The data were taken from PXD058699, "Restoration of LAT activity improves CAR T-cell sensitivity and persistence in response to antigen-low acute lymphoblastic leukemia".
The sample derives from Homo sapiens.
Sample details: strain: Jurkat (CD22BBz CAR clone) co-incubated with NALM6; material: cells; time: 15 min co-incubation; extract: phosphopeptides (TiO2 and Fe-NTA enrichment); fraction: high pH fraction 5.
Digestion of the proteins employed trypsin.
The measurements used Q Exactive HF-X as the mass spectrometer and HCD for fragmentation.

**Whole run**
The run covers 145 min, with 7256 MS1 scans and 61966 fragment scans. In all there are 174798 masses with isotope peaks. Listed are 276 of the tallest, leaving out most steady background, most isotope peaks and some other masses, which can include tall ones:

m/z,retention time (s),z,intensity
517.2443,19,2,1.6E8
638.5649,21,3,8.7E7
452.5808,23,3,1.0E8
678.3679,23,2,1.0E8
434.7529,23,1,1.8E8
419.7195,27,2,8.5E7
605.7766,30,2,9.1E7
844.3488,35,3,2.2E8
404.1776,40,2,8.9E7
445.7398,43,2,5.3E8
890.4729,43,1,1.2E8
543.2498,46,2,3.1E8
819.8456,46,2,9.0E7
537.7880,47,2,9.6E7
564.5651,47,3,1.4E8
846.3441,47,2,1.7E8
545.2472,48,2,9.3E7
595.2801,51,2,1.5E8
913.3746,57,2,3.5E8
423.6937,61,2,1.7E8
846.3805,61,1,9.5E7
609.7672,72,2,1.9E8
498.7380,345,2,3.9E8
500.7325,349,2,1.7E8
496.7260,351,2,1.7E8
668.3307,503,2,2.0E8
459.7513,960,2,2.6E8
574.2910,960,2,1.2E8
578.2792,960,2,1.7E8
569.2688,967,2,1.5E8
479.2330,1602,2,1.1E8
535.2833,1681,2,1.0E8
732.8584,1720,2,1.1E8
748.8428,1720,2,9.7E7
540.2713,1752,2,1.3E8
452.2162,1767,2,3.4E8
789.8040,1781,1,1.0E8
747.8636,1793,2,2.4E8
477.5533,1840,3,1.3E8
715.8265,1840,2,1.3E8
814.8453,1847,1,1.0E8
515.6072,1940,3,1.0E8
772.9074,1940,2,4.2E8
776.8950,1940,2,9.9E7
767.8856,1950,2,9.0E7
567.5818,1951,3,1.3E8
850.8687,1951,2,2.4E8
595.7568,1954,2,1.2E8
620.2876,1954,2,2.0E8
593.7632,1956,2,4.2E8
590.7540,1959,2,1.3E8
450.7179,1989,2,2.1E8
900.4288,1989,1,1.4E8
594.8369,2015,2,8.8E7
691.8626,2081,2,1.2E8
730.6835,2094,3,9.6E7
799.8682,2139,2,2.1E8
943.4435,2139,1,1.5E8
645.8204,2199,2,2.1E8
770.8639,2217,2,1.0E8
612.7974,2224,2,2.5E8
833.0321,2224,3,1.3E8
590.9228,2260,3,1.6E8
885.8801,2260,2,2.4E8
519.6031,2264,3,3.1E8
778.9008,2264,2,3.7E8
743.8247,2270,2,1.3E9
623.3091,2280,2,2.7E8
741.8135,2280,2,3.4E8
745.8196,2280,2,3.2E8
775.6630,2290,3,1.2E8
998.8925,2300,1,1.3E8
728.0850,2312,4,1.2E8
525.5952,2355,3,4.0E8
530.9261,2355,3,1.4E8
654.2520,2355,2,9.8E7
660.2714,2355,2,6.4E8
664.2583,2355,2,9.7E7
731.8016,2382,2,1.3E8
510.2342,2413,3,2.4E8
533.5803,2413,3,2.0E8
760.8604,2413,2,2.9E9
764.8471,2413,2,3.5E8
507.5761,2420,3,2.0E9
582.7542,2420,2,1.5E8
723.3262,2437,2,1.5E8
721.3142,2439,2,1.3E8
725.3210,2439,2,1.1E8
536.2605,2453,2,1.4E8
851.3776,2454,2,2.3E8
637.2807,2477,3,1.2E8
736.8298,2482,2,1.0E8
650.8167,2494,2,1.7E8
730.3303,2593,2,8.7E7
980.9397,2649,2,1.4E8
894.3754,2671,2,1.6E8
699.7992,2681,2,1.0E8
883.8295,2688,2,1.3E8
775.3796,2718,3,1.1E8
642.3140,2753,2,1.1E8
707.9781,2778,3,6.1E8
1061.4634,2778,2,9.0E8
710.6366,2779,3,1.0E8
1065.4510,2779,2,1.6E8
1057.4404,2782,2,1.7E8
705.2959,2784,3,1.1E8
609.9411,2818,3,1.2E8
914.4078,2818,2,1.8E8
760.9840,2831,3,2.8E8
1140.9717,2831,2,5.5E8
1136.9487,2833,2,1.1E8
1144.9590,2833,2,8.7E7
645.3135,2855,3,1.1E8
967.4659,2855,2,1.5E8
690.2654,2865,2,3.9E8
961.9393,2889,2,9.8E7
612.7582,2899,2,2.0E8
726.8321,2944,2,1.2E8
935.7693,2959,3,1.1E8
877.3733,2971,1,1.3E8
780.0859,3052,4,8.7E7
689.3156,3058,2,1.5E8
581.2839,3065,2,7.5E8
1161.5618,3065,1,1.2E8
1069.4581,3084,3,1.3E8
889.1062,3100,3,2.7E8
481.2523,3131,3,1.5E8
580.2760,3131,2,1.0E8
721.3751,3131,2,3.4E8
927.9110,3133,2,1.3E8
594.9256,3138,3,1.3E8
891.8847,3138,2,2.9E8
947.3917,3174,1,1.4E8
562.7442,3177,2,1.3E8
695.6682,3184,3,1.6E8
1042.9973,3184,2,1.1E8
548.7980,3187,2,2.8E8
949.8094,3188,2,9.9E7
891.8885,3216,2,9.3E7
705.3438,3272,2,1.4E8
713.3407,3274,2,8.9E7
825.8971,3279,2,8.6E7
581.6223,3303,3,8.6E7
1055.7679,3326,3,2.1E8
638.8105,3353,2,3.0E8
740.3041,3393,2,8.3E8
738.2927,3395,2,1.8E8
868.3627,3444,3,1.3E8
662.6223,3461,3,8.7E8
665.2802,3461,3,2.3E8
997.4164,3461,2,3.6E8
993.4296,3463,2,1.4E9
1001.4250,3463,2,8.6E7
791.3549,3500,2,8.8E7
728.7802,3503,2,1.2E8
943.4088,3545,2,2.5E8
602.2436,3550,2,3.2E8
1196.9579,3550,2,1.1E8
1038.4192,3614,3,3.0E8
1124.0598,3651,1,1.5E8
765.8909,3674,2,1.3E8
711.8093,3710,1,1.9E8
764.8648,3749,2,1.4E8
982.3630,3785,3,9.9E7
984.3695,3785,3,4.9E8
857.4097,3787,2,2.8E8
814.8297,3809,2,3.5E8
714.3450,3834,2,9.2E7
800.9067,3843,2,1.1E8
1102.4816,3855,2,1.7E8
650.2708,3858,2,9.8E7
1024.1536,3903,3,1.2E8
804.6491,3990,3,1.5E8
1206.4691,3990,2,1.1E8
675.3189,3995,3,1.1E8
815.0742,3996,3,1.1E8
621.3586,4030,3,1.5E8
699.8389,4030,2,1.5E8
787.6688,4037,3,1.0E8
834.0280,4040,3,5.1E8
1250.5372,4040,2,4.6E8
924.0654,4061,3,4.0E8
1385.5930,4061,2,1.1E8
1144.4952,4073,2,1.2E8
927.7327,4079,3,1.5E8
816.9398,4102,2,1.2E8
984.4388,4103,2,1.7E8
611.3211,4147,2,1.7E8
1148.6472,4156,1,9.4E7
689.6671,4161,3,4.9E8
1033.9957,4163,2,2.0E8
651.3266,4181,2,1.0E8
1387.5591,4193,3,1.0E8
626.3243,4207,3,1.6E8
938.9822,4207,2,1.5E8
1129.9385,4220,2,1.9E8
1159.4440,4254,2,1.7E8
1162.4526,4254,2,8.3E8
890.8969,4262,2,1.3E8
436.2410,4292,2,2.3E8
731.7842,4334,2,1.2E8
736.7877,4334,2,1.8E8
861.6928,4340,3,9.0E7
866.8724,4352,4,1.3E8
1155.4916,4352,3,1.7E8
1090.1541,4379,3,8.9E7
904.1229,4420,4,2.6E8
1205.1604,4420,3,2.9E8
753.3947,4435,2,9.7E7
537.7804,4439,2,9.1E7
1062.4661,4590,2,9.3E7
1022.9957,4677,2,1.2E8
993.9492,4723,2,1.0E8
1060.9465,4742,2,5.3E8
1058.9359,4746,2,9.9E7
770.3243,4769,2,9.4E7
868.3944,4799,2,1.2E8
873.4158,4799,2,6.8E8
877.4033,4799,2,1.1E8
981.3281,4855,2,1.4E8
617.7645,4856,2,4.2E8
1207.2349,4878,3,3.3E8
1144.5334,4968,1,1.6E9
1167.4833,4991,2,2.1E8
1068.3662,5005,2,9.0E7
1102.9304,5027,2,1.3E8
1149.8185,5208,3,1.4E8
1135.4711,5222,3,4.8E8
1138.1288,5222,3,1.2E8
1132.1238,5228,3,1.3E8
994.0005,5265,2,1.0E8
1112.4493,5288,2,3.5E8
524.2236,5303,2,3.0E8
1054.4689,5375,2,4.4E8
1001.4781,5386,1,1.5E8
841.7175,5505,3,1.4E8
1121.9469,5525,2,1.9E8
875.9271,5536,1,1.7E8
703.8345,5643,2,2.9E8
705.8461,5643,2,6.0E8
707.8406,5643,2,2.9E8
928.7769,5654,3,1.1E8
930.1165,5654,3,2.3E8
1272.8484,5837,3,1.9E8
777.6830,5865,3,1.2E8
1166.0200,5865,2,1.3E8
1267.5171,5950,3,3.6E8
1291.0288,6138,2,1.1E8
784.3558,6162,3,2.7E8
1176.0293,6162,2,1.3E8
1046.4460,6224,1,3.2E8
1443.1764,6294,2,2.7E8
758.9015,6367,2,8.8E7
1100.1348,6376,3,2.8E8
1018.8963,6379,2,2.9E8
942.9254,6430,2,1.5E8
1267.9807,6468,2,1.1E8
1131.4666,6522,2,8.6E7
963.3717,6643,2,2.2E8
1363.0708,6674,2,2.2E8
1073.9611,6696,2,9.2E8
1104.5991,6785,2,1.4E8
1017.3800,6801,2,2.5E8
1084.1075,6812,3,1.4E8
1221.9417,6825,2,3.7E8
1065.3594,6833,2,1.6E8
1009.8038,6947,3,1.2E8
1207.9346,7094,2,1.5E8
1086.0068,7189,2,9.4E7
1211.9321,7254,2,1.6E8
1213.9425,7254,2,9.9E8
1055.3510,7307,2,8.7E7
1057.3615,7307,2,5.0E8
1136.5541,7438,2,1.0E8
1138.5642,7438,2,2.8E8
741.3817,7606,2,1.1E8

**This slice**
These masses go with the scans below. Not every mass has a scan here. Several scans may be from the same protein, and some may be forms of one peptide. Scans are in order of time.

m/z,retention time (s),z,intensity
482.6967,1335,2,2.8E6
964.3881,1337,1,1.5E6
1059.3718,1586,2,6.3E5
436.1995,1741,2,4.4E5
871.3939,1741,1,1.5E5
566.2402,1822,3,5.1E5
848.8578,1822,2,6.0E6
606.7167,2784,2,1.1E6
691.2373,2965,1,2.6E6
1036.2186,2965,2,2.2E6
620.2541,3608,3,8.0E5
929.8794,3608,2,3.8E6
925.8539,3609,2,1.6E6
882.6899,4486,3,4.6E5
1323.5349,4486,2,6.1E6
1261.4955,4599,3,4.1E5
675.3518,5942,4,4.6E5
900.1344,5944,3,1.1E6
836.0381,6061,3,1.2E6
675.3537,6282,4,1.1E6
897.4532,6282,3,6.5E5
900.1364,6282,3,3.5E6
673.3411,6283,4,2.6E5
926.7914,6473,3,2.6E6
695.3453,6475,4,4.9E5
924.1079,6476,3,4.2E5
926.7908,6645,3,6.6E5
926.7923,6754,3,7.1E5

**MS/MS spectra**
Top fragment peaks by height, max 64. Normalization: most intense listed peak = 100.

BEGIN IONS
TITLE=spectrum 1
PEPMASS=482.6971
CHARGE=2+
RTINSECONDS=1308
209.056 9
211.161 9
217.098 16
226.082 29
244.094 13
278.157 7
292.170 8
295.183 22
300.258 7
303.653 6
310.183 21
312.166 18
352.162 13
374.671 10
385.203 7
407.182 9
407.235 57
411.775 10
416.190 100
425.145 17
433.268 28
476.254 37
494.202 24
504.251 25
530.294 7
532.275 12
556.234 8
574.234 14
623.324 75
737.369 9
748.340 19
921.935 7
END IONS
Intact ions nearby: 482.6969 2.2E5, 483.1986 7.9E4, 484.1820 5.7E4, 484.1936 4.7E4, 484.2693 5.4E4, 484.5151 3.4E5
Possible sequences: {"ENFS(ph)PER(+6)": 0.99}
Source protein: E3 ubiquitin-protein ligase RBBP6 (RBBP6, Q7Z6E9)
Fragment ions: b2-H2O (226.082), b2 (244.094), y2-H2O (292.170), y2 (310.183), y5-H3PO4^2+ (312.166), y3 (407.235), y4-H3PO4 (476.254), y4 (574.234), y5-H3PO4 (623.324), y6-H3PO4 (737.369)

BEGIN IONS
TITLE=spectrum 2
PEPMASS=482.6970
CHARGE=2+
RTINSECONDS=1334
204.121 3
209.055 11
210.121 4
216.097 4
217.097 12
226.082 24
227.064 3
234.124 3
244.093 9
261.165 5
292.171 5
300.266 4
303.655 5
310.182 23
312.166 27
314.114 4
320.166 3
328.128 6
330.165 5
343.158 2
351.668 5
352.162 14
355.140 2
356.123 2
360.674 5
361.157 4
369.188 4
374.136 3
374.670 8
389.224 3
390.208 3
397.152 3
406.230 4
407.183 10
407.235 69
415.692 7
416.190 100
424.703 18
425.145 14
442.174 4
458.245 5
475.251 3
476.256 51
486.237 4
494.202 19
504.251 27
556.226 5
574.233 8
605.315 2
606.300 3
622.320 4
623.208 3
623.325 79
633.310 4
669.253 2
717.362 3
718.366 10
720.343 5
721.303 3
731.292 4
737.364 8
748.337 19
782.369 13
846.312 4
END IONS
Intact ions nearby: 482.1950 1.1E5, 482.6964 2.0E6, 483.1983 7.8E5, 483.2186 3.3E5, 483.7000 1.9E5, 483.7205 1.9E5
The same precursor as scan 1 and at about the same time. Shared peaks include that scan's b2, y2, y3 and y4.
Possible sequences: {"ENFS(ph)PER(+6)": 0.99}
Source protein: E3 ubiquitin-protein ligase RBBP6 (RBBP6, Q7Z6E9)
Fragment ions: a2 (216.097), b2-H2O (226.082), b2-NH3 (227.064), b2 (244.093), y2-H2O (292.171), y2 (310.182), y5-H3PO4^2+ (312.166), y5^2+ (361.157), y6-H3PO4^2+ (369.188), b3-NH3 (374.136), y3-H2O (389.224), y3-NH3 (390.208), y3 (407.235), y4-H3PO4 (476.256), y4-H2O (556.226), y4 (574.233), y5-H3PO4 (623.325), y5 (721.303), y6-H3PO4 (737.364)

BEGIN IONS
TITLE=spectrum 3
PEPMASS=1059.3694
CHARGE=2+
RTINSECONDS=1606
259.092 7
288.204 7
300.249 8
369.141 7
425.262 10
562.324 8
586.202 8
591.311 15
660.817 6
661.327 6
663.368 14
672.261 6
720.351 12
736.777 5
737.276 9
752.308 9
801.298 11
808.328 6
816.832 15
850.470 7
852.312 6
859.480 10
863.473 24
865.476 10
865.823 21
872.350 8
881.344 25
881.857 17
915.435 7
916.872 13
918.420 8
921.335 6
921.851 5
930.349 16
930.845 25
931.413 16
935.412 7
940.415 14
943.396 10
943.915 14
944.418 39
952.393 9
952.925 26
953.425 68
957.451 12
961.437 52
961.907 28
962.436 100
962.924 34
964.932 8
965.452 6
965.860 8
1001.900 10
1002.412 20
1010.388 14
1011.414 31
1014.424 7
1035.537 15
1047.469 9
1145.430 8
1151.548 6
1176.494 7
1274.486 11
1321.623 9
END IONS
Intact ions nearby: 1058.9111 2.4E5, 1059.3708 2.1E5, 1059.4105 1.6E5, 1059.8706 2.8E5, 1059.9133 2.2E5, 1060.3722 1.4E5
Possible sequences: {"R(+6)QYHES(ph)EEES(ph)EEEEAA": 0.99}
Source protein: Probable RNA-binding protein EIF1AD (EIF1AD, Q8N9N8)
Fragment ions: b4 (591.311), b10-H3PO4^2+ (672.261), b5 (720.351), b11-H3PO4^2+ (736.777), b11-H3PO4^2+ isotope (737.276), b12-H3PO4^2+ (801.298), b13-H3PO4^2+ (865.823), b7-H3PO4 (918.420), b14-H3PO4^2+ (930.349), b14-H3PO4^2+ isotope (930.845), b15-H3PO4^2+ (965.860), p-H3PO4^2+ (1010.388), b8-H3PO4 (1047.469), b8 (1145.430), b9-H3PO4 (1176.494), b9 (1274.486)

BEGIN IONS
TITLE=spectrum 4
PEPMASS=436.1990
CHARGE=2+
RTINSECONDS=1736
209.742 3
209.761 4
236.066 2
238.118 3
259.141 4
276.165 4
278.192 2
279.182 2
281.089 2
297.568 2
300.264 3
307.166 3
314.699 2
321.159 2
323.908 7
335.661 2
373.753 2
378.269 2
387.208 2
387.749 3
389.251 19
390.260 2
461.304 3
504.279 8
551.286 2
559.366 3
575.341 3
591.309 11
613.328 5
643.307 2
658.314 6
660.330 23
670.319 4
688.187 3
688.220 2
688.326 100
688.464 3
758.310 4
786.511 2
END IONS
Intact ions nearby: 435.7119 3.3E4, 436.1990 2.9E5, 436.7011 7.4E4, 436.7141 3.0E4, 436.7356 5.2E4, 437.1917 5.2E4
Possible sequences: {"LS(ph)SDLTR": 0.85, "IS(ph)SDLTR": 0.05}
The sequence fits with Ile and with Leu.
Source protein: E3 ubiquitin-protein ligase RBBP6 (RBBP6, Q7Z6E9) (or a close relative)
Fragment ions, assuming the first: y2-NH3 (259.141), y2 (276.165), b2 (281.089), p-H3PO4^2+ (387.208), y3 (389.251), y4 (504.279), y5 (591.309), y6-H3PO4 (660.330), y6 (758.310)

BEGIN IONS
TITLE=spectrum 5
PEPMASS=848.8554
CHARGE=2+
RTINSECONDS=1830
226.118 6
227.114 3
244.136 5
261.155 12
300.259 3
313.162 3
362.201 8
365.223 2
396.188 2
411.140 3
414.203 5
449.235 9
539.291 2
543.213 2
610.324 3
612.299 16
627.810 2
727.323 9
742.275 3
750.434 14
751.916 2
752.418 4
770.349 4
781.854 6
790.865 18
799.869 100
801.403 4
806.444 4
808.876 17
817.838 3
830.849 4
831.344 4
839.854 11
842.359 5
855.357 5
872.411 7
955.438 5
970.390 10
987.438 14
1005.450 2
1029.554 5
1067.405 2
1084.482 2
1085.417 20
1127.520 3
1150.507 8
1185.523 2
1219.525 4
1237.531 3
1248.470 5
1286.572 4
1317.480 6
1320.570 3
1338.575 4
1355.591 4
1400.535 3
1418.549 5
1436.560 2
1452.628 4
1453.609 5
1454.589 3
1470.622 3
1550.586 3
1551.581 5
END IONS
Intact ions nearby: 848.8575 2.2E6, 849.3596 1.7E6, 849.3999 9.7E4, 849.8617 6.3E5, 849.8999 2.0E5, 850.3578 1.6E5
Possible sequences: {"SRS(ph)TTELDDYSTNK": 0.98}
Source protein: LIM domain only protein 7 (LMO7, Q8WWI1)
Fragment ions: b2-NH3 (227.114), b2 (244.136), y2 (261.155), b3-H3PO4 (313.162), y3 (362.201), b3 (411.140), b4-H3PO4 (414.203), y4 (449.235), b9^2+ (543.213), y5 (612.299), y6 (727.323), b6 (742.275), p-H3PO4^2+ (799.869), p-H2O^2+ (839.854), y7 (842.359), b7 (855.357), b8-H3PO4 (872.411), y8 (955.438), b8 (970.390), b9-H3PO4 (987.438), b9-H2O (1067.405), y9 (1084.482), b9 (1085.417), b10-H3PO4 (1150.507), y10 (1185.523), b11-H3PO4 (1237.531), b10 (1248.470), y11 (1286.572), b11-H2O (1317.480), b12-H3PO4 (1338.575), y12-H3PO4 (1355.591), b12-H2O (1418.549), b12 (1436.560), b13-H3PO4 (1452.628), b13 (1550.586), b13 isotope (1551.581)

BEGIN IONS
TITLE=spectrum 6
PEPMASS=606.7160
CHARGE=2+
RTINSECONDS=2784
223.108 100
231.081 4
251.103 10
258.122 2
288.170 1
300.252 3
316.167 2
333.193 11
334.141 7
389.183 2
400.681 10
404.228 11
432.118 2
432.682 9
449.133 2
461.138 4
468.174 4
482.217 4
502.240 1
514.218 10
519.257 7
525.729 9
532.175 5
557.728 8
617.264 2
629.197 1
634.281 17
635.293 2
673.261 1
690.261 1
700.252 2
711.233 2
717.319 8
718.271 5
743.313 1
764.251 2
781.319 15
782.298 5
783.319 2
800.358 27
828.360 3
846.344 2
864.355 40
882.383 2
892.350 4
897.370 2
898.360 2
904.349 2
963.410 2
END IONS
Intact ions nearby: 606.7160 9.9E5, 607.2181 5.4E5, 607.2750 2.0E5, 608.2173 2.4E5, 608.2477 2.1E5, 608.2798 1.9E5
Possible sequences: {"SYT(ph)M(ox)DDAWK": 0.99}
Source protein: LIM domain only protein 7 (LMO7, Q8WWI1)
Fragment ions: a2 (223.108), b2 (251.103), int AW (258.122), y2-NH3 (316.167), y2 (333.193), b3-H3PO4 (334.141), y3 (404.228), b3 (432.118), y7-H3PO4^2+ (432.682), int M(ox)DDA (449.133), y8-H3PO4^2+ (514.218), y4 (519.257), p-H3PO4^2+ (557.728), y5-NH3 (617.264), y5 (634.281), b6-H3PO4 (711.233), y6-CH4SO (717.319), y6 (781.319), y7-H3PO4 (864.355)

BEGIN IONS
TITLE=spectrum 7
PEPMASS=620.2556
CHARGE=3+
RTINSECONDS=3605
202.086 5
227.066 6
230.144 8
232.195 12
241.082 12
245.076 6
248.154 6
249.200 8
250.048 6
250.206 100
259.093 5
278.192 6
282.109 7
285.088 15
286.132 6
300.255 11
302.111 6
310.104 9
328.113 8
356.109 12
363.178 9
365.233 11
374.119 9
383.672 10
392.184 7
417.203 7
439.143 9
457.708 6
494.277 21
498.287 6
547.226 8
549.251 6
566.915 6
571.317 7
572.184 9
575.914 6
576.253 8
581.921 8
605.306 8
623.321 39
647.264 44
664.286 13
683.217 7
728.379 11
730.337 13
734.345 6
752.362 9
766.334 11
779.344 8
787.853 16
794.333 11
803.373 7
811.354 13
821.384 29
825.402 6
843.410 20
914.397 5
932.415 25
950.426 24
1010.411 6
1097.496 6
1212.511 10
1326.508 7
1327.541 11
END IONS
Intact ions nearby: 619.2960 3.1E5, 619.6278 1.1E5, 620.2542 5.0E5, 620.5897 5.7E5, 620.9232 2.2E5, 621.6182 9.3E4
Possible sequences: {"WDK(+4)DDFES(ph)EEEDVK(+4)": 0.99}
Source protein: E3 ubiquitin-protein ligase RBBP6 (RBBP6, Q7Z6E9)
Fragment ions: int ED-H2O (227.066), y2-H2O (232.195), int EE-H2O (241.082), int ED (245.076), int DK(+4) (248.154), y2 (250.206), int EE (259.093), b2 (302.111), int EED-H2O (356.109), int DK(+4)D (363.178), y3 (365.233), int EED (374.119), b3-NH3 (417.203), y4 (494.277), y5-H2O (605.306), y5 (623.321), b5-NH3 (647.264), b5 (664.286), y12-H3PO4^2+ (730.337), y6-H2O (734.345), y6 (752.362), y13-H3PO4^2+ (787.853), b6-NH3 (794.333), b6 (811.354), y7-H3PO4 (821.384), y8-H3PO4 (950.426), y9-H3PO4 (1097.496), y10-H3PO4 (1212.511), y11-H3PO4 (1327.541)

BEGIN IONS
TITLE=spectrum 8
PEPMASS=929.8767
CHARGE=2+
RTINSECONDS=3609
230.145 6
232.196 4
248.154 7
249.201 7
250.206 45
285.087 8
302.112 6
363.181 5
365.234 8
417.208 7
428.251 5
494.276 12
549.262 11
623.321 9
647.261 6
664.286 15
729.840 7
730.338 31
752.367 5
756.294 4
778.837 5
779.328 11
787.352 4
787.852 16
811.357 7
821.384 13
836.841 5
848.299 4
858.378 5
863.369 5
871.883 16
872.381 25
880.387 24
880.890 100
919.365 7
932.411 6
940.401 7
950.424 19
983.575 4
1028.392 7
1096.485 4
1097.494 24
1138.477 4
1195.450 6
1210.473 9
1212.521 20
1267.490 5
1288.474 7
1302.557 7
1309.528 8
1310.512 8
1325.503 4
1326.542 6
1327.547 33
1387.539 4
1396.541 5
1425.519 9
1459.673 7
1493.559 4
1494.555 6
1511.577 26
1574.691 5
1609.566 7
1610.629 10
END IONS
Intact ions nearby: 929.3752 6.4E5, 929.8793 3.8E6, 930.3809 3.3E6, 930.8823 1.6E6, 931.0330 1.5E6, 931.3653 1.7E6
The same neutral mass as scan 7, in a different charge state and at about the same time. Shared peaks include that scan's b2, b5, b6, y2, y3, y4, y5 and y6.
Possible sequences: {"WDK(+4)DDFES(ph)EEEDVK(+4)": 0.99}
Source protein: E3 ubiquitin-protein ligase RBBP6 (RBBP6, Q7Z6E9)
Fragment ions: y2-H2O (232.196), int DK(+4) (248.154), y2 (250.206), b2 (302.112), int DK(+4)D (363.181), y3 (365.234), b3-NH3 (417.208), y4 (494.276), b4 (549.262), y5 (623.321), b5-NH3 (647.261), b5 (664.286), y12-H3PO4^2+ (730.338), y6 (752.367), b12-H3PO4^2+ (756.294), y12^2+ (779.328), y13-H3PO4^2+ (787.852), b6 (811.357), y7-H3PO4 (821.384), y13^2+ (836.841), p-H3PO4^2+ (880.890), y7 (919.365), b7 (940.401), y8-H3PO4 (950.424), y9-H3PO4 (1097.494), b9-H3PO4 (1138.477), y10-H3PO4 (1212.521), y10 (1310.512), y11-H3PO4 (1327.547), b11-H3PO4 (1396.541), y11 (1425.519), y12-H3PO4 (1459.673), b12-H3PO4 (1511.577), y13-H3PO4 (1574.691), b12 (1609.566)

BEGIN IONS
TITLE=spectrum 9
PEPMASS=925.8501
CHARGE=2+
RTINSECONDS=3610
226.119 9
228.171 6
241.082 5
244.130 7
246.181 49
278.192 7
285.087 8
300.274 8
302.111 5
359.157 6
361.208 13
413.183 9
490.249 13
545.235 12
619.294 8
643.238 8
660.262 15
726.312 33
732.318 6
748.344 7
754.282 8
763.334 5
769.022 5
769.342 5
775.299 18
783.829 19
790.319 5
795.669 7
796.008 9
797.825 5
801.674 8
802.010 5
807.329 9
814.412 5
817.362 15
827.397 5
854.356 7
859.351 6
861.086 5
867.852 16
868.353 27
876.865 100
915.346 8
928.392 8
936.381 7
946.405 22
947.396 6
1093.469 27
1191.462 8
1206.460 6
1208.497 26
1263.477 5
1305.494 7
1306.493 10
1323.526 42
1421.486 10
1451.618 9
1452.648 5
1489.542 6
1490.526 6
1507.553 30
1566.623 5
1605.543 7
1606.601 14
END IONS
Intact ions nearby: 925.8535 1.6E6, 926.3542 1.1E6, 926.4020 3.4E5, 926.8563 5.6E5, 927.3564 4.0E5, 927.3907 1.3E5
Possible sequences: {"WDKDDFES(ph)EEEDVK": 0.99}
Source protein: E3 ubiquitin-protein ligase RBBP6 (RBBP6, Q7Z6E9)
Fragment ions: y2-H2O (228.171), int DK (244.130), y2 (246.181), b2 (302.111), int DKD (359.157), y3 (361.208), b3-NH3 (413.183), y4 (490.249), b4 (545.235), y5 (619.294), b5-NH3 (643.238), b5 (660.262), y12-H3PO4^2+ (726.312), y6 (748.344), b12-H3PO4^2+ (754.282), y12^2+ (775.299), y13-H3PO4^2+ (783.829), b6-NH3 (790.319), b6 (807.329), y7-H3PO4 (817.362), p-H3PO4^2+ (876.865), y7 (915.346), b7 (936.381), y8-H3PO4 (946.405), y9-H3PO4 (1093.469), y9 (1191.462), y10-H3PO4 (1208.497), b10-H3PO4 (1263.477), y10 (1306.493), y11-H3PO4 (1323.526), y11 (1421.486), y12-H3PO4 (1451.618), b11 (1490.526), b12-H3PO4 (1507.553), y13-H3PO4 (1566.623), b12 (1605.543), b13-H3PO4 (1606.601)

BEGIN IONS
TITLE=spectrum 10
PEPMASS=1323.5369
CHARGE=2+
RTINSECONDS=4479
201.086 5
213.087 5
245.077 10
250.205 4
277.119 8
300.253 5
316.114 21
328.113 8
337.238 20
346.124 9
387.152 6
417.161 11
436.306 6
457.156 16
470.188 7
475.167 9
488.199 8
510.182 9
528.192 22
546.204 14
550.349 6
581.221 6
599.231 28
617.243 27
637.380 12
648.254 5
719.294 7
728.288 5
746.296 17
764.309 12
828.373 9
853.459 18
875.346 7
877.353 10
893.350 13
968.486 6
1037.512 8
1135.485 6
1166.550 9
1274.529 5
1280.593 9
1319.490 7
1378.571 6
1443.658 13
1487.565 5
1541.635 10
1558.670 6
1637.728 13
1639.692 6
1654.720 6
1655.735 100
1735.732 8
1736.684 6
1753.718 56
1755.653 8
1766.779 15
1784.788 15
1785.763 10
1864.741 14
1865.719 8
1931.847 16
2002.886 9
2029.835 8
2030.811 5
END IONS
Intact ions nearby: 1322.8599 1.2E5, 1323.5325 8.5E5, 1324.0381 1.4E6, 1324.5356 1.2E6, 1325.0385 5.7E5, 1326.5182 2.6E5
Possible sequences: {"ETDEAAFEPDYNES(ph)DSESNVSVK(+4)": 0.99}
Source protein: E3 ubiquitin-protein ligase RBBP6 (RBBP6, Q7Z6E9)
Fragment ions: int EA (201.086), b2-H2O (213.087), int DE (245.077), y2 (250.205), int FE (277.119), int DEA (316.114), b3-H2O (328.113), y3 (337.238), b3 (346.124), int DEAA (387.152), int TDEA (417.161), y4 (436.306), b4-H2O (457.156), b4 (475.167), b5-H2O (528.192), b5 (546.204), y5 (550.349), b6-H2O (599.231), b6 (617.243), y6 (637.380), b7-H2O (746.296), b7 (764.309), y15-H3PO4^2+ (828.373), y8 (853.459), b8-H2O (875.346), y15^2+ (877.353), b8 (893.350), y9 (968.486), y10-H3PO4 (1037.512), y10 (1135.485), y11-H3PO4 (1166.550), p-H3PO4^2+ (1274.529), y12-H3PO4 (1280.593), y12 (1378.571), y13-H3PO4 (1443.658), y13 (1541.635), y14-H3PO4 (1558.670), y15-H3PO4 (1655.735), y15-NH3 (1736.684), y15 (1753.718), y16-H3PO4 (1784.788), y16-H2O (1864.741), y16-NH3 (1865.719), y17-H3PO4 (1931.847), y18-H3PO4 (2002.886), y17 (2029.835)

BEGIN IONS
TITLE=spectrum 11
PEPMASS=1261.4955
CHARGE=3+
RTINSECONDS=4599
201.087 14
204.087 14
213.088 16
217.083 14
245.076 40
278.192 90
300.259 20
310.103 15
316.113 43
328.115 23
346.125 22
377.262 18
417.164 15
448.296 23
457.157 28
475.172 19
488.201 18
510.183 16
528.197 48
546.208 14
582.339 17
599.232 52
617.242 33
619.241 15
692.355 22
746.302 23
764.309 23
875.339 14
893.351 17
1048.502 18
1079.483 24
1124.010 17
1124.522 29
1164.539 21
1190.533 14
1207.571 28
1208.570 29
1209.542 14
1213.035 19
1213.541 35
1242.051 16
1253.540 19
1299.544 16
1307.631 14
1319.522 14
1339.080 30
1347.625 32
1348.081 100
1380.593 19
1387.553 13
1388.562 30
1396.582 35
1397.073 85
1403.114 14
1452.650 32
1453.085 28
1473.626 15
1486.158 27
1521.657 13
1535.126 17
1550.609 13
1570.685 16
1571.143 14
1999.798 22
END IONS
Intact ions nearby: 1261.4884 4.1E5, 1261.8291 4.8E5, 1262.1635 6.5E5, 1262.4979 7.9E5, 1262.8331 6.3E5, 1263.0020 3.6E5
Possible sequences: {"ETDEAAFEPDYNESDSES(ph)NVS(ph)VKEEESSGNISK": 0.25, "ETDEAAFEPDYNESDS(ph)ESNVS(ph)VKEEESSGNISK": 0.25, "ETDEAAFEPDYNES(ph)DSESNVS(ph)VKEEESSGNISK": 0.20, "ETDEAAFEPDY(ph)NESDSESNVS(ph)VKEEESSGNISK": 0.05}
The peaks do not settle the modification site.
Source protein: E3 ubiquitin-protein ligase RBBP6 (RBBP6, Q7Z6E9), if the peptide is right
Fragment ions, assuming the first: b2-H2O (213.088), int DEA (316.113), b3-H2O (328.115), b3 (346.125), int TDEA (417.164), b4-H2O (457.157), b4 (475.172), b5-H2O (528.197), b5 (546.208), b6-H2O (599.232), b6 (617.242), y7 (692.355), b7-H2O (746.302), b7 (764.309), b8-H2O (875.339), b8 (893.351), y10 (1079.483), y11-NH3 (1190.533), y11 (1207.571), y11 isotope (1208.570), y25-H3PO4^2+ (1396.582), y25-H3PO4^2+ isotope (1397.073), y13 (1473.626)

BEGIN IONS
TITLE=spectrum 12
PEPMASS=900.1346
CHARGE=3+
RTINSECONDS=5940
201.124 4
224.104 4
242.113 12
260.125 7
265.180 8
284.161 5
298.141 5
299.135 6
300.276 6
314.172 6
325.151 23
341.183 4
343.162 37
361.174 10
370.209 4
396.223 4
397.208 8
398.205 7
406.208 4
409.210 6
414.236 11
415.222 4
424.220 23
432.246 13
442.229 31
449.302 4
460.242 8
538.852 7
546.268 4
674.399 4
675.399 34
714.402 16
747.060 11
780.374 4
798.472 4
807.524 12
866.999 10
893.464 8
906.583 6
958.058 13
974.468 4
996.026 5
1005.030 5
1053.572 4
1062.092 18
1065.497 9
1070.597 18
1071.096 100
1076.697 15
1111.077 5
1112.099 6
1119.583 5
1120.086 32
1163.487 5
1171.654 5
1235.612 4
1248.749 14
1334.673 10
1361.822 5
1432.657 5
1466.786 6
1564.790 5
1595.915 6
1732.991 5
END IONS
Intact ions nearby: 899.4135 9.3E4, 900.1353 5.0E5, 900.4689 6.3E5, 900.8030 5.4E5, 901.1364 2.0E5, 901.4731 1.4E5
Possible sequences: {"TGTTVPES(ph)IHSFIGDGLVK(+4)PEALNK(+4)": 0.99}
Source protein: Serine/threonine-protein kinase mTOR (MTOR, P42345)
Fragment ions: int TV (201.124), b3-H2O (242.113), b3 (260.125), y2 (265.180), int PEA (298.141), int EAL (314.172), b4-H2O (343.162), b4 (361.174), a5 (432.246), b5-H2O (442.229), y4 (449.302), b5 (460.242), y10^2+ (538.852), y6 (675.399), y15^2+ (798.472), y7 (807.524), y16^2+ (866.999), y8 (906.583), y18-H3PO4^2+ (958.058), y20-H3PO4^2+ (1071.096), y10 (1076.697), y20-H2O^2+ (1111.077), b22-H3PO4^2+ (1112.099), y20^2+ (1120.086), y12 (1248.749), y13 (1361.822), b13-H2O (1432.657), y15 (1595.915), y16 (1732.991)

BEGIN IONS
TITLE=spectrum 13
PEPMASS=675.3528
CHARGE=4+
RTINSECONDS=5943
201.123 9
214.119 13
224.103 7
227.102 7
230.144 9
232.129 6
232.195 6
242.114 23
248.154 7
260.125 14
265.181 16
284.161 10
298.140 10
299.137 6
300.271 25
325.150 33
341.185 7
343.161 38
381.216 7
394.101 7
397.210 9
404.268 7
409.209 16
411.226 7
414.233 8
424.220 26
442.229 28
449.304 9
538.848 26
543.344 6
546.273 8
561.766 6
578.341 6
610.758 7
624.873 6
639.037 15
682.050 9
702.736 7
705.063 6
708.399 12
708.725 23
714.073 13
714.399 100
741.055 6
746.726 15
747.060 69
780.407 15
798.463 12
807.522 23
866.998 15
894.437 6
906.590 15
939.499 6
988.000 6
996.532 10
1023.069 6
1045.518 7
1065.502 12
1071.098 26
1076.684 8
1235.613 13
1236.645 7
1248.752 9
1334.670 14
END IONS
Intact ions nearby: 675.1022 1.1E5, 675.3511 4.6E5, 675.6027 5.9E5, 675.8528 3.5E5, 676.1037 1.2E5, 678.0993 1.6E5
Same neutral mass as scan 12, at another charge and at about the same time. The peaks in common include that scan's y4, y7, y8, y10, y10^2+, y12, y15^2+ and y16^2+.
Possible sequences: {"TGTTVPES(ph)IHSFIGDGLVK(+4)PEALNK(+4)": 0.80}
Source protein: Serine/threonine-protein kinase mTOR (MTOR, P42345), if the peptide is right
Fragment ions: a3 (232.129), b3-H2O (242.114), y2-NH3 (248.154), b3 (260.125), y2 (265.181), int PEA (298.140), b4-H2O (343.161), int PES(ph) (394.101), y7^2+ (404.268), int PEAL (411.226), b5-H2O (442.229), y4 (449.304), y10^2+ (538.848), y5 (578.341), y12^2+ (624.873), y20^3+ (747.060), y15^2+ (798.463), y7 (807.522), y16^2+ (866.998), y8 (906.590), y20-H3PO4^2+ (1071.098), y10 (1076.684), y12 (1248.752)

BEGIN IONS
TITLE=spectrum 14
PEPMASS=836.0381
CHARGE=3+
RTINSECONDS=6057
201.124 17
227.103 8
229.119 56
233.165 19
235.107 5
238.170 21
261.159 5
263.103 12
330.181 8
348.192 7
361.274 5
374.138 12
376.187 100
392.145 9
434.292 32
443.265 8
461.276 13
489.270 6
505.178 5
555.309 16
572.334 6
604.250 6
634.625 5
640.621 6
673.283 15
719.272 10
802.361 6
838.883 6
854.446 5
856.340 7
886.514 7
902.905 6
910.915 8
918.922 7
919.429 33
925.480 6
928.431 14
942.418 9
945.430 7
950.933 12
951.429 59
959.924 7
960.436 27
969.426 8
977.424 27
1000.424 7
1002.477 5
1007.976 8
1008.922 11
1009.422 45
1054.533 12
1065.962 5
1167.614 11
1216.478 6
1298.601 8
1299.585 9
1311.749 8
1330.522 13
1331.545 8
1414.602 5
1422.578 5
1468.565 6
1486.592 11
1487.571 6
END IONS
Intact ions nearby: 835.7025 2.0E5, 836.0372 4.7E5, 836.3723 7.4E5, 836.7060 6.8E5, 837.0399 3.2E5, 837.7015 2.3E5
Possible sequences: {"LDFLPEM(ox)MVDHC(cam)SLNSS(ph)PVSK(+4)": 0.40, "LDFLPEMM(ox)VDHC(cam)SLNSS(ph)PVSK(+4)": 0.35, "LDFLPEM(ox)MVDHC(cam)SLNS(ph)SPVSK(+4)": 0.10}
The peaks do not settle the modification site.
Source protein: Isoform 4 of CUGBP Elav-like family member 1 (CELF1, Q92879-4)
Fragment ions, assuming the first: a2 (201.124), int PE (227.103), b2 (229.119), int FL-CO (233.165), int DF-CO (235.107), y2 (238.170), int FL (261.159), int DF (263.103), a3 (348.192), int PEM(ox) (374.138), b3 (376.187), y4 (434.292), a4 (461.276), b4 (489.270), int PEM(ox)M (505.178), int PEM(ox)MV (604.250), int PEM(ox)MVD (719.272), y7 (802.361), y17-H3PO4^2+ (960.436), y17-CH4SO^2+ (977.424), y17-H2O^2+ (1000.424), y9 (1002.477), y17^2+ (1009.422), y18^2+ (1065.962), y12 (1414.602)

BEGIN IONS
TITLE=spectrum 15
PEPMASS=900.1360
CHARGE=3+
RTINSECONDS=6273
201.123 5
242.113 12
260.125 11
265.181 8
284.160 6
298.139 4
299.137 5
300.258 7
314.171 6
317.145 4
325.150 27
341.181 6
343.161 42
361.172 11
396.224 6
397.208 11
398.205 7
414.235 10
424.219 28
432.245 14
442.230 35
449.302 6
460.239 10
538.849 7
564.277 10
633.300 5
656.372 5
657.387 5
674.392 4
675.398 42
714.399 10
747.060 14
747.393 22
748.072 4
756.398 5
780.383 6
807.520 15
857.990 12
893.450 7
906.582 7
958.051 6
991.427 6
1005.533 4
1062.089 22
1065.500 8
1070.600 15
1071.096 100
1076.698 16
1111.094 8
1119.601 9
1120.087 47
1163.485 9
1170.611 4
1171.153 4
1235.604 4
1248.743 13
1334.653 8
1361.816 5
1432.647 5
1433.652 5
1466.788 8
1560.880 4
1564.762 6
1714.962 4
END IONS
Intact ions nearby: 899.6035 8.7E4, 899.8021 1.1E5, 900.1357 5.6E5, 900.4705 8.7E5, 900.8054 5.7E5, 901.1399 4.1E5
The same precursor as scan 12, but 6 min later. A modification may sit on another residue here, which would move the fragments between the two sites. Shared peaks include that scan's y6, y7, y8, y10, y10^2+, y12, y13 and y20^2+.
Possible sequences: {"TGTTVPESIHS(ph)FIGDGLVK(+4)PEALNK(+4)": 0.95}
Source protein: Serine/threonine-protein kinase mTOR (MTOR, P42345)
Fragment ions: int TV (201.123), b3-H2O (242.113), b3 (260.125), y2 (265.181), int PEA (298.139), int EAL (314.171), b4-H2O (343.161), b4 (361.172), a5 (432.245), b5-H2O (442.230), y4 (449.302), b5 (460.239), y10^2+ (538.849), int PESIH (564.277), y6-H2O (657.387), y6 (675.398), y7 (807.520), y16-H3PO4^2+ (857.990), y8 (906.582), y18-H3PO4^2+ (958.051), y20-H3PO4^2+ (1071.096), y10 (1076.698), y20^2+ (1120.087), y22-H3PO4^2+ (1171.153), y12 (1248.743), y13 (1361.816), b13-H2O (1432.647), b13-H2O isotope (1433.652), y16-H3PO4 (1714.962)

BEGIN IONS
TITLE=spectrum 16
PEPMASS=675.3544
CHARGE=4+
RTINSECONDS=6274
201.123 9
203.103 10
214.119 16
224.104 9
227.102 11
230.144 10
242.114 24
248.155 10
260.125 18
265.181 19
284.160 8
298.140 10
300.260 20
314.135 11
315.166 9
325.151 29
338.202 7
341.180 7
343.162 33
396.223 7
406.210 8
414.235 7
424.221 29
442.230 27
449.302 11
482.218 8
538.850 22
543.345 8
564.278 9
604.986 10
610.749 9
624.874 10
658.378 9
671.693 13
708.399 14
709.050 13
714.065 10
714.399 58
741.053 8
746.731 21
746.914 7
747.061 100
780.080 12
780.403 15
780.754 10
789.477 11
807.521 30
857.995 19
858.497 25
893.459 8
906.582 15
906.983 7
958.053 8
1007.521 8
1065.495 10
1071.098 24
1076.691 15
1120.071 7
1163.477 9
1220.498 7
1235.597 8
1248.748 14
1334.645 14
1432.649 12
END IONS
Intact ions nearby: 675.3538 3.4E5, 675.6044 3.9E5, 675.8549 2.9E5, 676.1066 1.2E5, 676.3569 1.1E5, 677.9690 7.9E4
The same neutral mass as scan 15, in a different charge state and at about the same time. Shared peaks include that scan's y2, y4, y7, y8, y10, y10^2+, y12 and y20^2+.
Possible sequences: {"TGTTVPESIHS(ph)FIGDGLVK(+4)PEALNK(+4)": 0.95}
Source protein: Serine/threonine-protein kinase mTOR (MTOR, P42345)
Fragment ions: int TV (201.123), int TT (203.103), int PE (227.102), b3-H2O (242.114), y2-NH3 (248.155), b3 (260.125), y2 (265.181), int PEA (298.140), int PES (314.135), y6^2+ (338.202), b4-H2O (343.162), b5-H2O (442.230), y4 (449.302), y10^2+ (538.850), int PESIH (564.278), y16^3+ (604.986), y12^2+ (624.874), y6-NH3 (658.378), y18^3+ (671.693), y20^3+ (747.061), y21^3+ (780.080), y7 (807.521), y16-H3PO4^2+ (857.995), y16-H3PO4^2+ isotope (858.497), y8 (906.582), y16^2+ (906.983), y18-H3PO4^2+ (958.053), y20-H3PO4^2+ (1071.098), y10 (1076.691), y20^2+ (1120.071), y12 (1248.748), b13-H2O (1432.649)

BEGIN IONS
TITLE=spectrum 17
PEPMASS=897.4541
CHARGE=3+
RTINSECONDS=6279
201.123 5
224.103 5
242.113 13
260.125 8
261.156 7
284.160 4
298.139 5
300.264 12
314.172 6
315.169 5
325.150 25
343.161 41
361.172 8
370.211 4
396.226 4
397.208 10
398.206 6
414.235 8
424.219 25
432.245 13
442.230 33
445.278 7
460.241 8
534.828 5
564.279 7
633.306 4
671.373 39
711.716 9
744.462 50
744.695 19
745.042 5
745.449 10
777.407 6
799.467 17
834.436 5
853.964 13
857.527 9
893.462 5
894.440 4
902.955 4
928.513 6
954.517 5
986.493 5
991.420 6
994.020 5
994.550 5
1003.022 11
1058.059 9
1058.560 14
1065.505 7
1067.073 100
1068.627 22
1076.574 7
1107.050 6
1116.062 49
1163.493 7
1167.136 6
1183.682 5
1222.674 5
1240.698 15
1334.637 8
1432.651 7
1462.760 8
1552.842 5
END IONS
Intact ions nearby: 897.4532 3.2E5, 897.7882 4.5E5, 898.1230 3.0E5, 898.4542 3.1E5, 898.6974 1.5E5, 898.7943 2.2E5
Relative to scan 12, the neutral mass is about 8.04 Da lighter. The peaks in common include scan 12's b3, b4 and b5. Moved by the same mass, divided by the ion's charge: scan 12's y7 to 799.467, y10^2+ to 534.828, y12 to 1240.698, y20^2+ to 1116.062.
Possible sequences: {"TGTTVPESIHS(ph)FIGDGLVKPEALNK": 0.99}
Source protein: Serine/threonine-protein kinase mTOR (MTOR, P42345)
Fragment ions: int TV (201.123), b3-H2O (242.113), b3 (260.125), y2 (261.156), int PEA (298.139), int EAL (314.172), b4-H2O (343.161), b4 (361.172), a5 (432.245), b5-H2O (442.230), y4 (445.278), b5 (460.241), y10^2+ (534.828), int PESIH (564.279), y6 (671.373), y7 (799.467), y15^2+ (834.436), y16-H3PO4^2+ (853.964), y16-NH3^2+ (894.440), y16^2+ (902.955), y18-H2O^2+ (994.020), y18^2+ (1003.022), y20-H3PO4^2+ (1067.073), y10 (1068.627), y20-H2O^2+ (1107.050), y20^2+ (1116.062), y22-H3PO4^2+ (1167.136), y11 (1183.682), y12-H2O (1222.674), y12 (1240.698), b13-H2O (1432.651)

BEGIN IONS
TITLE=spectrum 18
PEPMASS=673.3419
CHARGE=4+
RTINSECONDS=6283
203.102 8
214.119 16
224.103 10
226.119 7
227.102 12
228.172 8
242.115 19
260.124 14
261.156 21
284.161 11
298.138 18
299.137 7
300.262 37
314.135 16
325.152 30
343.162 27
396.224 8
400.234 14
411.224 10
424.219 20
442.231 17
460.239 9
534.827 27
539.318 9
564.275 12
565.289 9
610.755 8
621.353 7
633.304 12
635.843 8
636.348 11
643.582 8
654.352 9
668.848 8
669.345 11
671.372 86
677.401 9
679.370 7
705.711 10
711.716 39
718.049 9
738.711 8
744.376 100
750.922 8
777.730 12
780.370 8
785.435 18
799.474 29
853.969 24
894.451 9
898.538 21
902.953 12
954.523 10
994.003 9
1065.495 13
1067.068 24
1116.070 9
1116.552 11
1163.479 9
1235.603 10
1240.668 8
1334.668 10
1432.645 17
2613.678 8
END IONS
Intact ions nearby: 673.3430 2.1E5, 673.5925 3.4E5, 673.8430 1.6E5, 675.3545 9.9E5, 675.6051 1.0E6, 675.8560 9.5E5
The same neutral mass as scan 17, at another charge and at about the same time. Shared peaks include that scan's b3, b5, y2, y6, y7, y10^2+, y16^2+ and y20^2+.
Possible sequences: {"TGTTVPESIHS(ph)FIGDGLVKPEALNK": 0.99}
Source protein: Serine/threonine-protein kinase mTOR (MTOR, P42345)
Fragment ions: int TT (203.102), int PE (227.102), int VK (228.172), b3-H2O (242.115), b3 (260.124), y2 (261.156), int PEA (298.138), int PES (314.135), b4-H2O (343.162), y7^2+ (400.234), int PEAL (411.224), b5-H2O (442.231), b5 (460.239), y10^2+ (534.827), int PESIH (564.275), y6-NH3 (654.352), p-H2O^4+ (668.848), y6 (671.372), y13^2+ (677.401), y20^3+ (744.376), y14^2+ (750.922), y15-H3PO4^2+ (785.435), y7 (799.474), y16-H3PO4^2+ (853.969), y16-NH3^2+ (894.451), y8 (898.538), y16^2+ (902.953), y18-H2O^2+ (994.003), y20-H3PO4^2+ (1067.068), y20^2+ (1116.070), y12 (1240.668), b13-H2O (1432.645)

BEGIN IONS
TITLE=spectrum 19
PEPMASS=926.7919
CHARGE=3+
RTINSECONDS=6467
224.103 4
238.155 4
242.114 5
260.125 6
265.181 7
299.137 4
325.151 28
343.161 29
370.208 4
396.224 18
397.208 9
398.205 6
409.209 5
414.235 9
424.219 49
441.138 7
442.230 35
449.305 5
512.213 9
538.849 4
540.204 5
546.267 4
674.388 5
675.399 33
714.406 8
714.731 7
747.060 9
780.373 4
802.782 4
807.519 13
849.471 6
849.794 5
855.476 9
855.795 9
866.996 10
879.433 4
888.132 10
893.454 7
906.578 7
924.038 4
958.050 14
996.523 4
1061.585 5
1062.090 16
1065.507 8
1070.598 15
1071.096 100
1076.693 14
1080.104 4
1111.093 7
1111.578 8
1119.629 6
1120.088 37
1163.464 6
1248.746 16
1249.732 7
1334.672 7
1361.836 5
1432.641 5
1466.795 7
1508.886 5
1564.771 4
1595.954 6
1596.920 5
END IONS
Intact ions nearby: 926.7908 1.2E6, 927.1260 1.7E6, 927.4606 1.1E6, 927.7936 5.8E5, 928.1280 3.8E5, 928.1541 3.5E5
Against scan 16, this peptide measures about 79.97 Da heavier. Recurring here: that scan's y2, y4, y7, y8, y10, y10^2+, y12 and y20^2+.
Possible sequences: {"TGTT(ph)VPES(ph)IHSFIGDGLVK(+4)PEALNK(+4)": 0.60, "T(ph)GTTVPES(ph)IHSFIGDGLVK(+4)PEALNK(+4)": 0.15, "TGT(ph)TVPES(ph)IHSFIGDGLVK(+4)PEALNK(+4)": 0.15}
The peaks do not settle the modification site.
Source protein: Serine/threonine-protein kinase mTOR (MTOR, P42345)
Fragment ions, assuming the first: b3-H2O (242.114), b3 (260.125), y2 (265.181), b4-H3PO4 (343.161), b4 (441.138), b5-H3PO4 (442.230), y4 (449.305), a5 (512.213), y10^2+ (538.849), b5 (540.204), y6 (675.399), y7 (807.519), y16^2+ (866.996), y8 (906.578), y18-H3PO4^2+ (958.050), y20-H3PO4^2+ (1071.096), y10 (1076.693), y20-H2O^2+ (1111.093), y20-NH3^2+ (1111.578), y20^2+ (1120.088), y12 (1248.746), y13 (1361.836), b13-H3PO4 (1432.641), y14 (1508.886)

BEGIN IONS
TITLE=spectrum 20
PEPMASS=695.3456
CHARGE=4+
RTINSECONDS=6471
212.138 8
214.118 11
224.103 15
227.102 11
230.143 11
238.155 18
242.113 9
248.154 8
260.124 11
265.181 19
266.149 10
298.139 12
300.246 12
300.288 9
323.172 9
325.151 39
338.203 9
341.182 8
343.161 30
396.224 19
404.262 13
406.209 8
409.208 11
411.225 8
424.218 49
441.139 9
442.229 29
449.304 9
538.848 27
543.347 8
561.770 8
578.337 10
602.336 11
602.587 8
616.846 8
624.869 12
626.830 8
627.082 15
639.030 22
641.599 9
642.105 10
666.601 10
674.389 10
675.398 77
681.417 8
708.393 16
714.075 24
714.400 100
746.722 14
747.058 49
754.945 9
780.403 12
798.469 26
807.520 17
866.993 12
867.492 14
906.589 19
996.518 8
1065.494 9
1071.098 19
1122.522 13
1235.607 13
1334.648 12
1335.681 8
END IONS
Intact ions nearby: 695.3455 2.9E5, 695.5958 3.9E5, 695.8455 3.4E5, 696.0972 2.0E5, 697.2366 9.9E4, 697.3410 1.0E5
Compared with scan 16, the neutral mass is about 79.96 Da heavier. Shared peaks include scan 16's y2, y4, y6^2+, y7, y8, y10^2+, y12^2+ and y20^3+.
Possible sequences: {"TGTT(ph)VPES(ph)IHSFIGDGLVK(+4)PEALNK(+4)": 0.60, "T(ph)GTTVPES(ph)IHSFIGDGLVK(+4)PEALNK(+4)": 0.15, "TGT(ph)TVPES(ph)IHSFIGDGLVK(+4)PEALNK(+4)": 0.15}
The peaks do not settle the modification site.
Source protein: Serine/threonine-protein kinase mTOR (MTOR, P42345)
Fragment ions, assuming the first: int PE (227.102), b3-H2O (242.113), y2-NH3 (248.154), b3 (260.124), y2 (265.181), int PEA (298.139), y6^2+ (338.203), b4-H3PO4 (343.161), y7^2+ (404.262), int PEAL (411.225), b4 (441.139), b5-H3PO4 (442.229), y4 (449.304), y10^2+ (538.848), y5 (578.337), y12^2+ (624.869), y6 (675.398), y13^2+ (681.417), y20^3+ (747.058), y14^2+ (754.945), y15^2+ (798.469), y7 (807.520), y16^2+ (866.993), y16^2+ isotope (867.492), y8 (906.589), y20-H3PO4^2+ (1071.098)

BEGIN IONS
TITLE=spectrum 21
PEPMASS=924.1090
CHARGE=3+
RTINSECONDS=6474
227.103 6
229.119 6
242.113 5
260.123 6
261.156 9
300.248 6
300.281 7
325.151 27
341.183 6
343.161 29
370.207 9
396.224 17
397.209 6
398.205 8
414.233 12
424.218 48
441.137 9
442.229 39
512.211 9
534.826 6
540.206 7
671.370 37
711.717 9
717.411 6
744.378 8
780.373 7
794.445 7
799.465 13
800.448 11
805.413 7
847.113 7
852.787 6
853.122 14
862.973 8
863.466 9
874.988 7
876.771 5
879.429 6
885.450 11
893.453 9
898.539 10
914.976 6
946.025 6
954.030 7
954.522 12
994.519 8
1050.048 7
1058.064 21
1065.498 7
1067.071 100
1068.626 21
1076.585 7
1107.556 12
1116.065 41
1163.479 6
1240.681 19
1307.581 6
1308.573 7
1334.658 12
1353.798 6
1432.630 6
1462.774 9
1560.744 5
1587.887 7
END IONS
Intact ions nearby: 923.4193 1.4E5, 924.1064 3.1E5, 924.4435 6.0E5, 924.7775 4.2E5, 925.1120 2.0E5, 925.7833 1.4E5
Against scan 17, the neutral mass is about 79.96 Da heavier. Shared peaks include that scan's b3, y2, y6, y7, y10, y10^2+, y12 and y20^2+. Shifted by that mass: scan 17's b4 to 441.137, b5 to 540.206.
Possible sequences: {"TGTT(ph)VPES(ph)IHSFIGDGLVKPEALNK": 0.60, "T(ph)GTTVPES(ph)IHSFIGDGLVKPEALNK": 0.20, "TGT(ph)TVPES(ph)IHSFIGDGLVKPEALNK": 0.15}
The peaks do not settle the modification site.
Source protein: Serine/threonine-protein kinase mTOR (MTOR, P42345)
Fragment ions, assuming the first: int PE (227.103), b3-H2O (242.113), b3 (260.123), y2 (261.156), b4-H3PO4 (343.161), b4 (441.137), b5-H3PO4 (442.229), a5 (512.211), y10^2+ (534.826), b5 (540.206), y6 (671.370), y15^2+ (794.445), y7 (799.465), y16^2+ (862.973), y8 (898.539), y18-H3PO4^2+ (954.030), y20-H3PO4^2+ (1067.071), y10 (1068.626), y20-NH3^2+ (1107.556), y20^2+ (1116.065), y12 (1240.681), y13 (1353.798), b13-H3PO4 (1432.630), y15 (1587.887)

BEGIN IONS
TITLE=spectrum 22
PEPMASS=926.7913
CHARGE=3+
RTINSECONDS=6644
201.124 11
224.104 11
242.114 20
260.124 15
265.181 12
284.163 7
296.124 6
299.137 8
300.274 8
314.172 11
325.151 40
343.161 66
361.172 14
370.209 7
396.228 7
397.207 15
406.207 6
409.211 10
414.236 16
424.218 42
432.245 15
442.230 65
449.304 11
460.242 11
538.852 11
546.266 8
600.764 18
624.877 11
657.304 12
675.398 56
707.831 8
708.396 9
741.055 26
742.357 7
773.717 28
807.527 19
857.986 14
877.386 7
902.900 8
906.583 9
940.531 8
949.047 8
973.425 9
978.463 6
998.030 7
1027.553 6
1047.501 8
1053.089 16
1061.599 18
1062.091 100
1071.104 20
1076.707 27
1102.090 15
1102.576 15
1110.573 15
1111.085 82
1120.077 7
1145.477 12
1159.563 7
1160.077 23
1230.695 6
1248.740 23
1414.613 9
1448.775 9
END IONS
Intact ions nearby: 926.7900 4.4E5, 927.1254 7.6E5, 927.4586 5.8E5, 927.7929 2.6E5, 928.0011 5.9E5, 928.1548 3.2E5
Compared with scan 16, this peptide measures about 79.96 Da heavier. The peaks in common include that scan's y2, y4, y7, y8, y10, y10^2+, y12 and y12^2+. Shifted by that mass, divided by the ion's charge: scan 16's y20^2+ to 1160.077.
Possible sequences: {"TGTTVPES(ph)IHS(ph)FIGDGLVK(+4)PEALNK(+4)": 0.99}
Source protein: Serine/threonine-protein kinase mTOR (MTOR, P42345)
Fragment ions: int TV (201.124), b3-H2O (242.114), b3 (260.124), y2 (265.181), int EAL (314.172), b4-H2O (343.161), b4 (361.172), a5 (432.245), b5-H2O (442.230), y4 (449.304), b5 (460.242), y10^2+ (538.852), y12^2+ (624.877), y6 (675.398), y7 (807.527), y16-H3PO4^2+ (857.986), y8 (906.583), y18-H3PO4^2+ (998.030), y10 (1076.707), y20-H3PO4^2+ (1111.085), y20^2+ (1160.077), y12 (1248.740)

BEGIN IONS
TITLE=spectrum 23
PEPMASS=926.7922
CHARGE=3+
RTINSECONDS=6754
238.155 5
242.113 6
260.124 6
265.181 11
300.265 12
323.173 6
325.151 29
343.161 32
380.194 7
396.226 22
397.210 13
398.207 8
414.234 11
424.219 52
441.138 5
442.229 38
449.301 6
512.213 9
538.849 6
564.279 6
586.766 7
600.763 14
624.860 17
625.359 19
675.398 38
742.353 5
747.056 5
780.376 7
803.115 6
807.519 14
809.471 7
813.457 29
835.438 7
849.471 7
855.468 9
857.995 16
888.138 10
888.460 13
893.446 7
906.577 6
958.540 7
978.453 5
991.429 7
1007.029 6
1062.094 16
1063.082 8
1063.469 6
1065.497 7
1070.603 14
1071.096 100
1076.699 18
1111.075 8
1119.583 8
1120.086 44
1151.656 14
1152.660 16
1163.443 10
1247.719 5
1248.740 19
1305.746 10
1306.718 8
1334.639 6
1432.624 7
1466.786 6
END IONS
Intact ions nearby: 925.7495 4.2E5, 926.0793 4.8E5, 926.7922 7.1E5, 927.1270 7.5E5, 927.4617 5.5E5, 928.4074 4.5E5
Same precursor as scan 22, but 2 min later. A modification may sit on another residue here, which would move the fragments between the two sites. Recurring here: that scan's y2, y4, y6, y7, y8, y10, y10^2+ and y12.
Possible sequences: {"TGTT(ph)VPESIHS(ph)FIGDGLVK(+4)PEALNK(+4)": 0.75, "T(ph)GTTVPESIHS(ph)FIGDGLVK(+4)PEALNK(+4)": 0.15, "TGT(ph)TVPESIHS(ph)FIGDGLVK(+4)PEALNK(+4)": 0.10}
The peaks do not settle the modification site.
Source protein: Serine/threonine-protein kinase mTOR (MTOR, P42345)
Fragment ions, assuming the first: b3-H2O (242.113), b3 (260.124), y2 (265.181), b4-H3PO4 (343.161), b4 (441.138), b5-H3PO4 (442.229), y4 (449.301), y10^2+ (538.849), int PESIH (564.279), y6 (675.398), y7 (807.519), y16-H3PO4^2+ (857.995), y8 (906.577), y18^2+ (1007.029), y20-H3PO4^2+ (1071.096), y10 (1076.699), y20-H2O^2+ (1111.075), y20^2+ (1120.086), y12 (1248.740)

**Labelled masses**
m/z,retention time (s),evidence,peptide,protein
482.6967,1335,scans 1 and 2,ENFS(ph)PER(+6),RBBP6
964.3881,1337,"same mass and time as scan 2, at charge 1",ENFS(ph)PER(+6),RBBP6
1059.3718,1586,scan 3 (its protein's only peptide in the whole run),R(+6)QYHES(ph)EEES(ph)EEEEAA,EIF1AD (rests on one peptide)
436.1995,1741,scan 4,LS(ph)SDLTR,RBBP6 (or a close relative)
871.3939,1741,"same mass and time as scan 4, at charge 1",LS(ph)SDLTR,RBBP6 (or a close relative)
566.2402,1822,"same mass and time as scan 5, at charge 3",SRS(ph)TTELDDYSTNK,LMO7
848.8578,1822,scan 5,SRS(ph)TTELDDYSTNK,LMO7
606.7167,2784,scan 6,SYT(ph)M(ox)DDAWK,LMO7
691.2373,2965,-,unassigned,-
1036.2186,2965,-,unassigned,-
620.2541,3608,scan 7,WDK(+4)DDFES(ph)EEEDVK(+4),RBBP6
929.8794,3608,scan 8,WDK(+4)DDFES(ph)EEEDVK(+4),RBBP6
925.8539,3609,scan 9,WDKDDFES(ph)EEEDVK,RBBP6
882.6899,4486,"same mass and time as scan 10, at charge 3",ETDEAAFEPDYNES(ph)DSESNVSVK(+4),RBBP6
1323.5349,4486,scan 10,ETDEAAFEPDYNES(ph)DSESNVSVK(+4),RBBP6
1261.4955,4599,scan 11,ETDEAAFEPDYNESDSES(ph)NVS(ph)VKEEESSGNISK (only a guess),"RBBP6, if the peptide is right"
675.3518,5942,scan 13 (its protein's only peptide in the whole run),TGTTVPES(ph)IHSFIGDGLVK(+4)PEALNK(+4) (uncertain),"MTOR, if the peptide is right (rests on one peptide)"
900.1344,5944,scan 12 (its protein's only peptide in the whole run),TGTTVPES(ph)IHSFIGDGLVK(+4)PEALNK(+4),MTOR (rests on one peptide)
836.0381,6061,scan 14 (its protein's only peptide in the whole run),LDFLPEM(ox)MVDHC(cam)SLNSS(ph)PVSK(+4) (site uncertain),CELF1 (rests on one peptide)
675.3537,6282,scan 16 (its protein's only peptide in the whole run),TGTTVPESIHS(ph)FIGDGLVK(+4)PEALNK(+4),MTOR (rests on one peptide)
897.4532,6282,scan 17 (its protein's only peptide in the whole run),TGTTVPESIHS(ph)FIGDGLVKPEALNK,MTOR (rests on one peptide)
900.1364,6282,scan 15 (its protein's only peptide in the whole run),TGTTVPESIHS(ph)FIGDGLVK(+4)PEALNK(+4),MTOR (rests on one peptide)
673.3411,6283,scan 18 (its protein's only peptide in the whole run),TGTTVPESIHS(ph)FIGDGLVKPEALNK,MTOR (rests on one peptide)
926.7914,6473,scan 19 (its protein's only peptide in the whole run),TGTT(ph)VPES(ph)IHSFIGDGLVK(+4)PEALNK(+4) (site uncertain),MTOR (rests on one peptide)
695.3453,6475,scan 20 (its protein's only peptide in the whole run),TGTT(ph)VPES(ph)IHSFIGDGLVK(+4)PEALNK(+4) (site uncertain),MTOR (rests on one peptide)
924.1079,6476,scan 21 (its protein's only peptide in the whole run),TGTT(ph)VPES(ph)IHSFIGDGLVKPEALNK (site uncertain),MTOR (rests on one peptide)
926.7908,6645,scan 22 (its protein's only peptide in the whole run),TGTTVPES(ph)IHS(ph)FIGDGLVK(+4)PEALNK(+4),MTOR (rests on one peptide)
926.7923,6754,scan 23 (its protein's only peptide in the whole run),TGTT(ph)VPESIHS(ph)FIGDGLVK(+4)PEALNK(+4) (site uncertain),MTOR (rests on one peptide)

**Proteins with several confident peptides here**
- Scans 1, 2, 4, 7, 8, 9 and 10: 4 peptides of E3 ubiquitin-protein ligase RBBP6 (RBBP6, Q7Z6E9). These scans cover residues 858-864, 1321-1334 and 1624-1653 of its 1792 residues. 1 of the peptides could also come from a close relative. Scan 11 may belong here too.
- Scans 5 and 6: 2 peptides of LIM domain only protein 7 (LMO7, Q8WWI1). These scans cover residues 930-938 and 1421-1434 of its 1683 residues.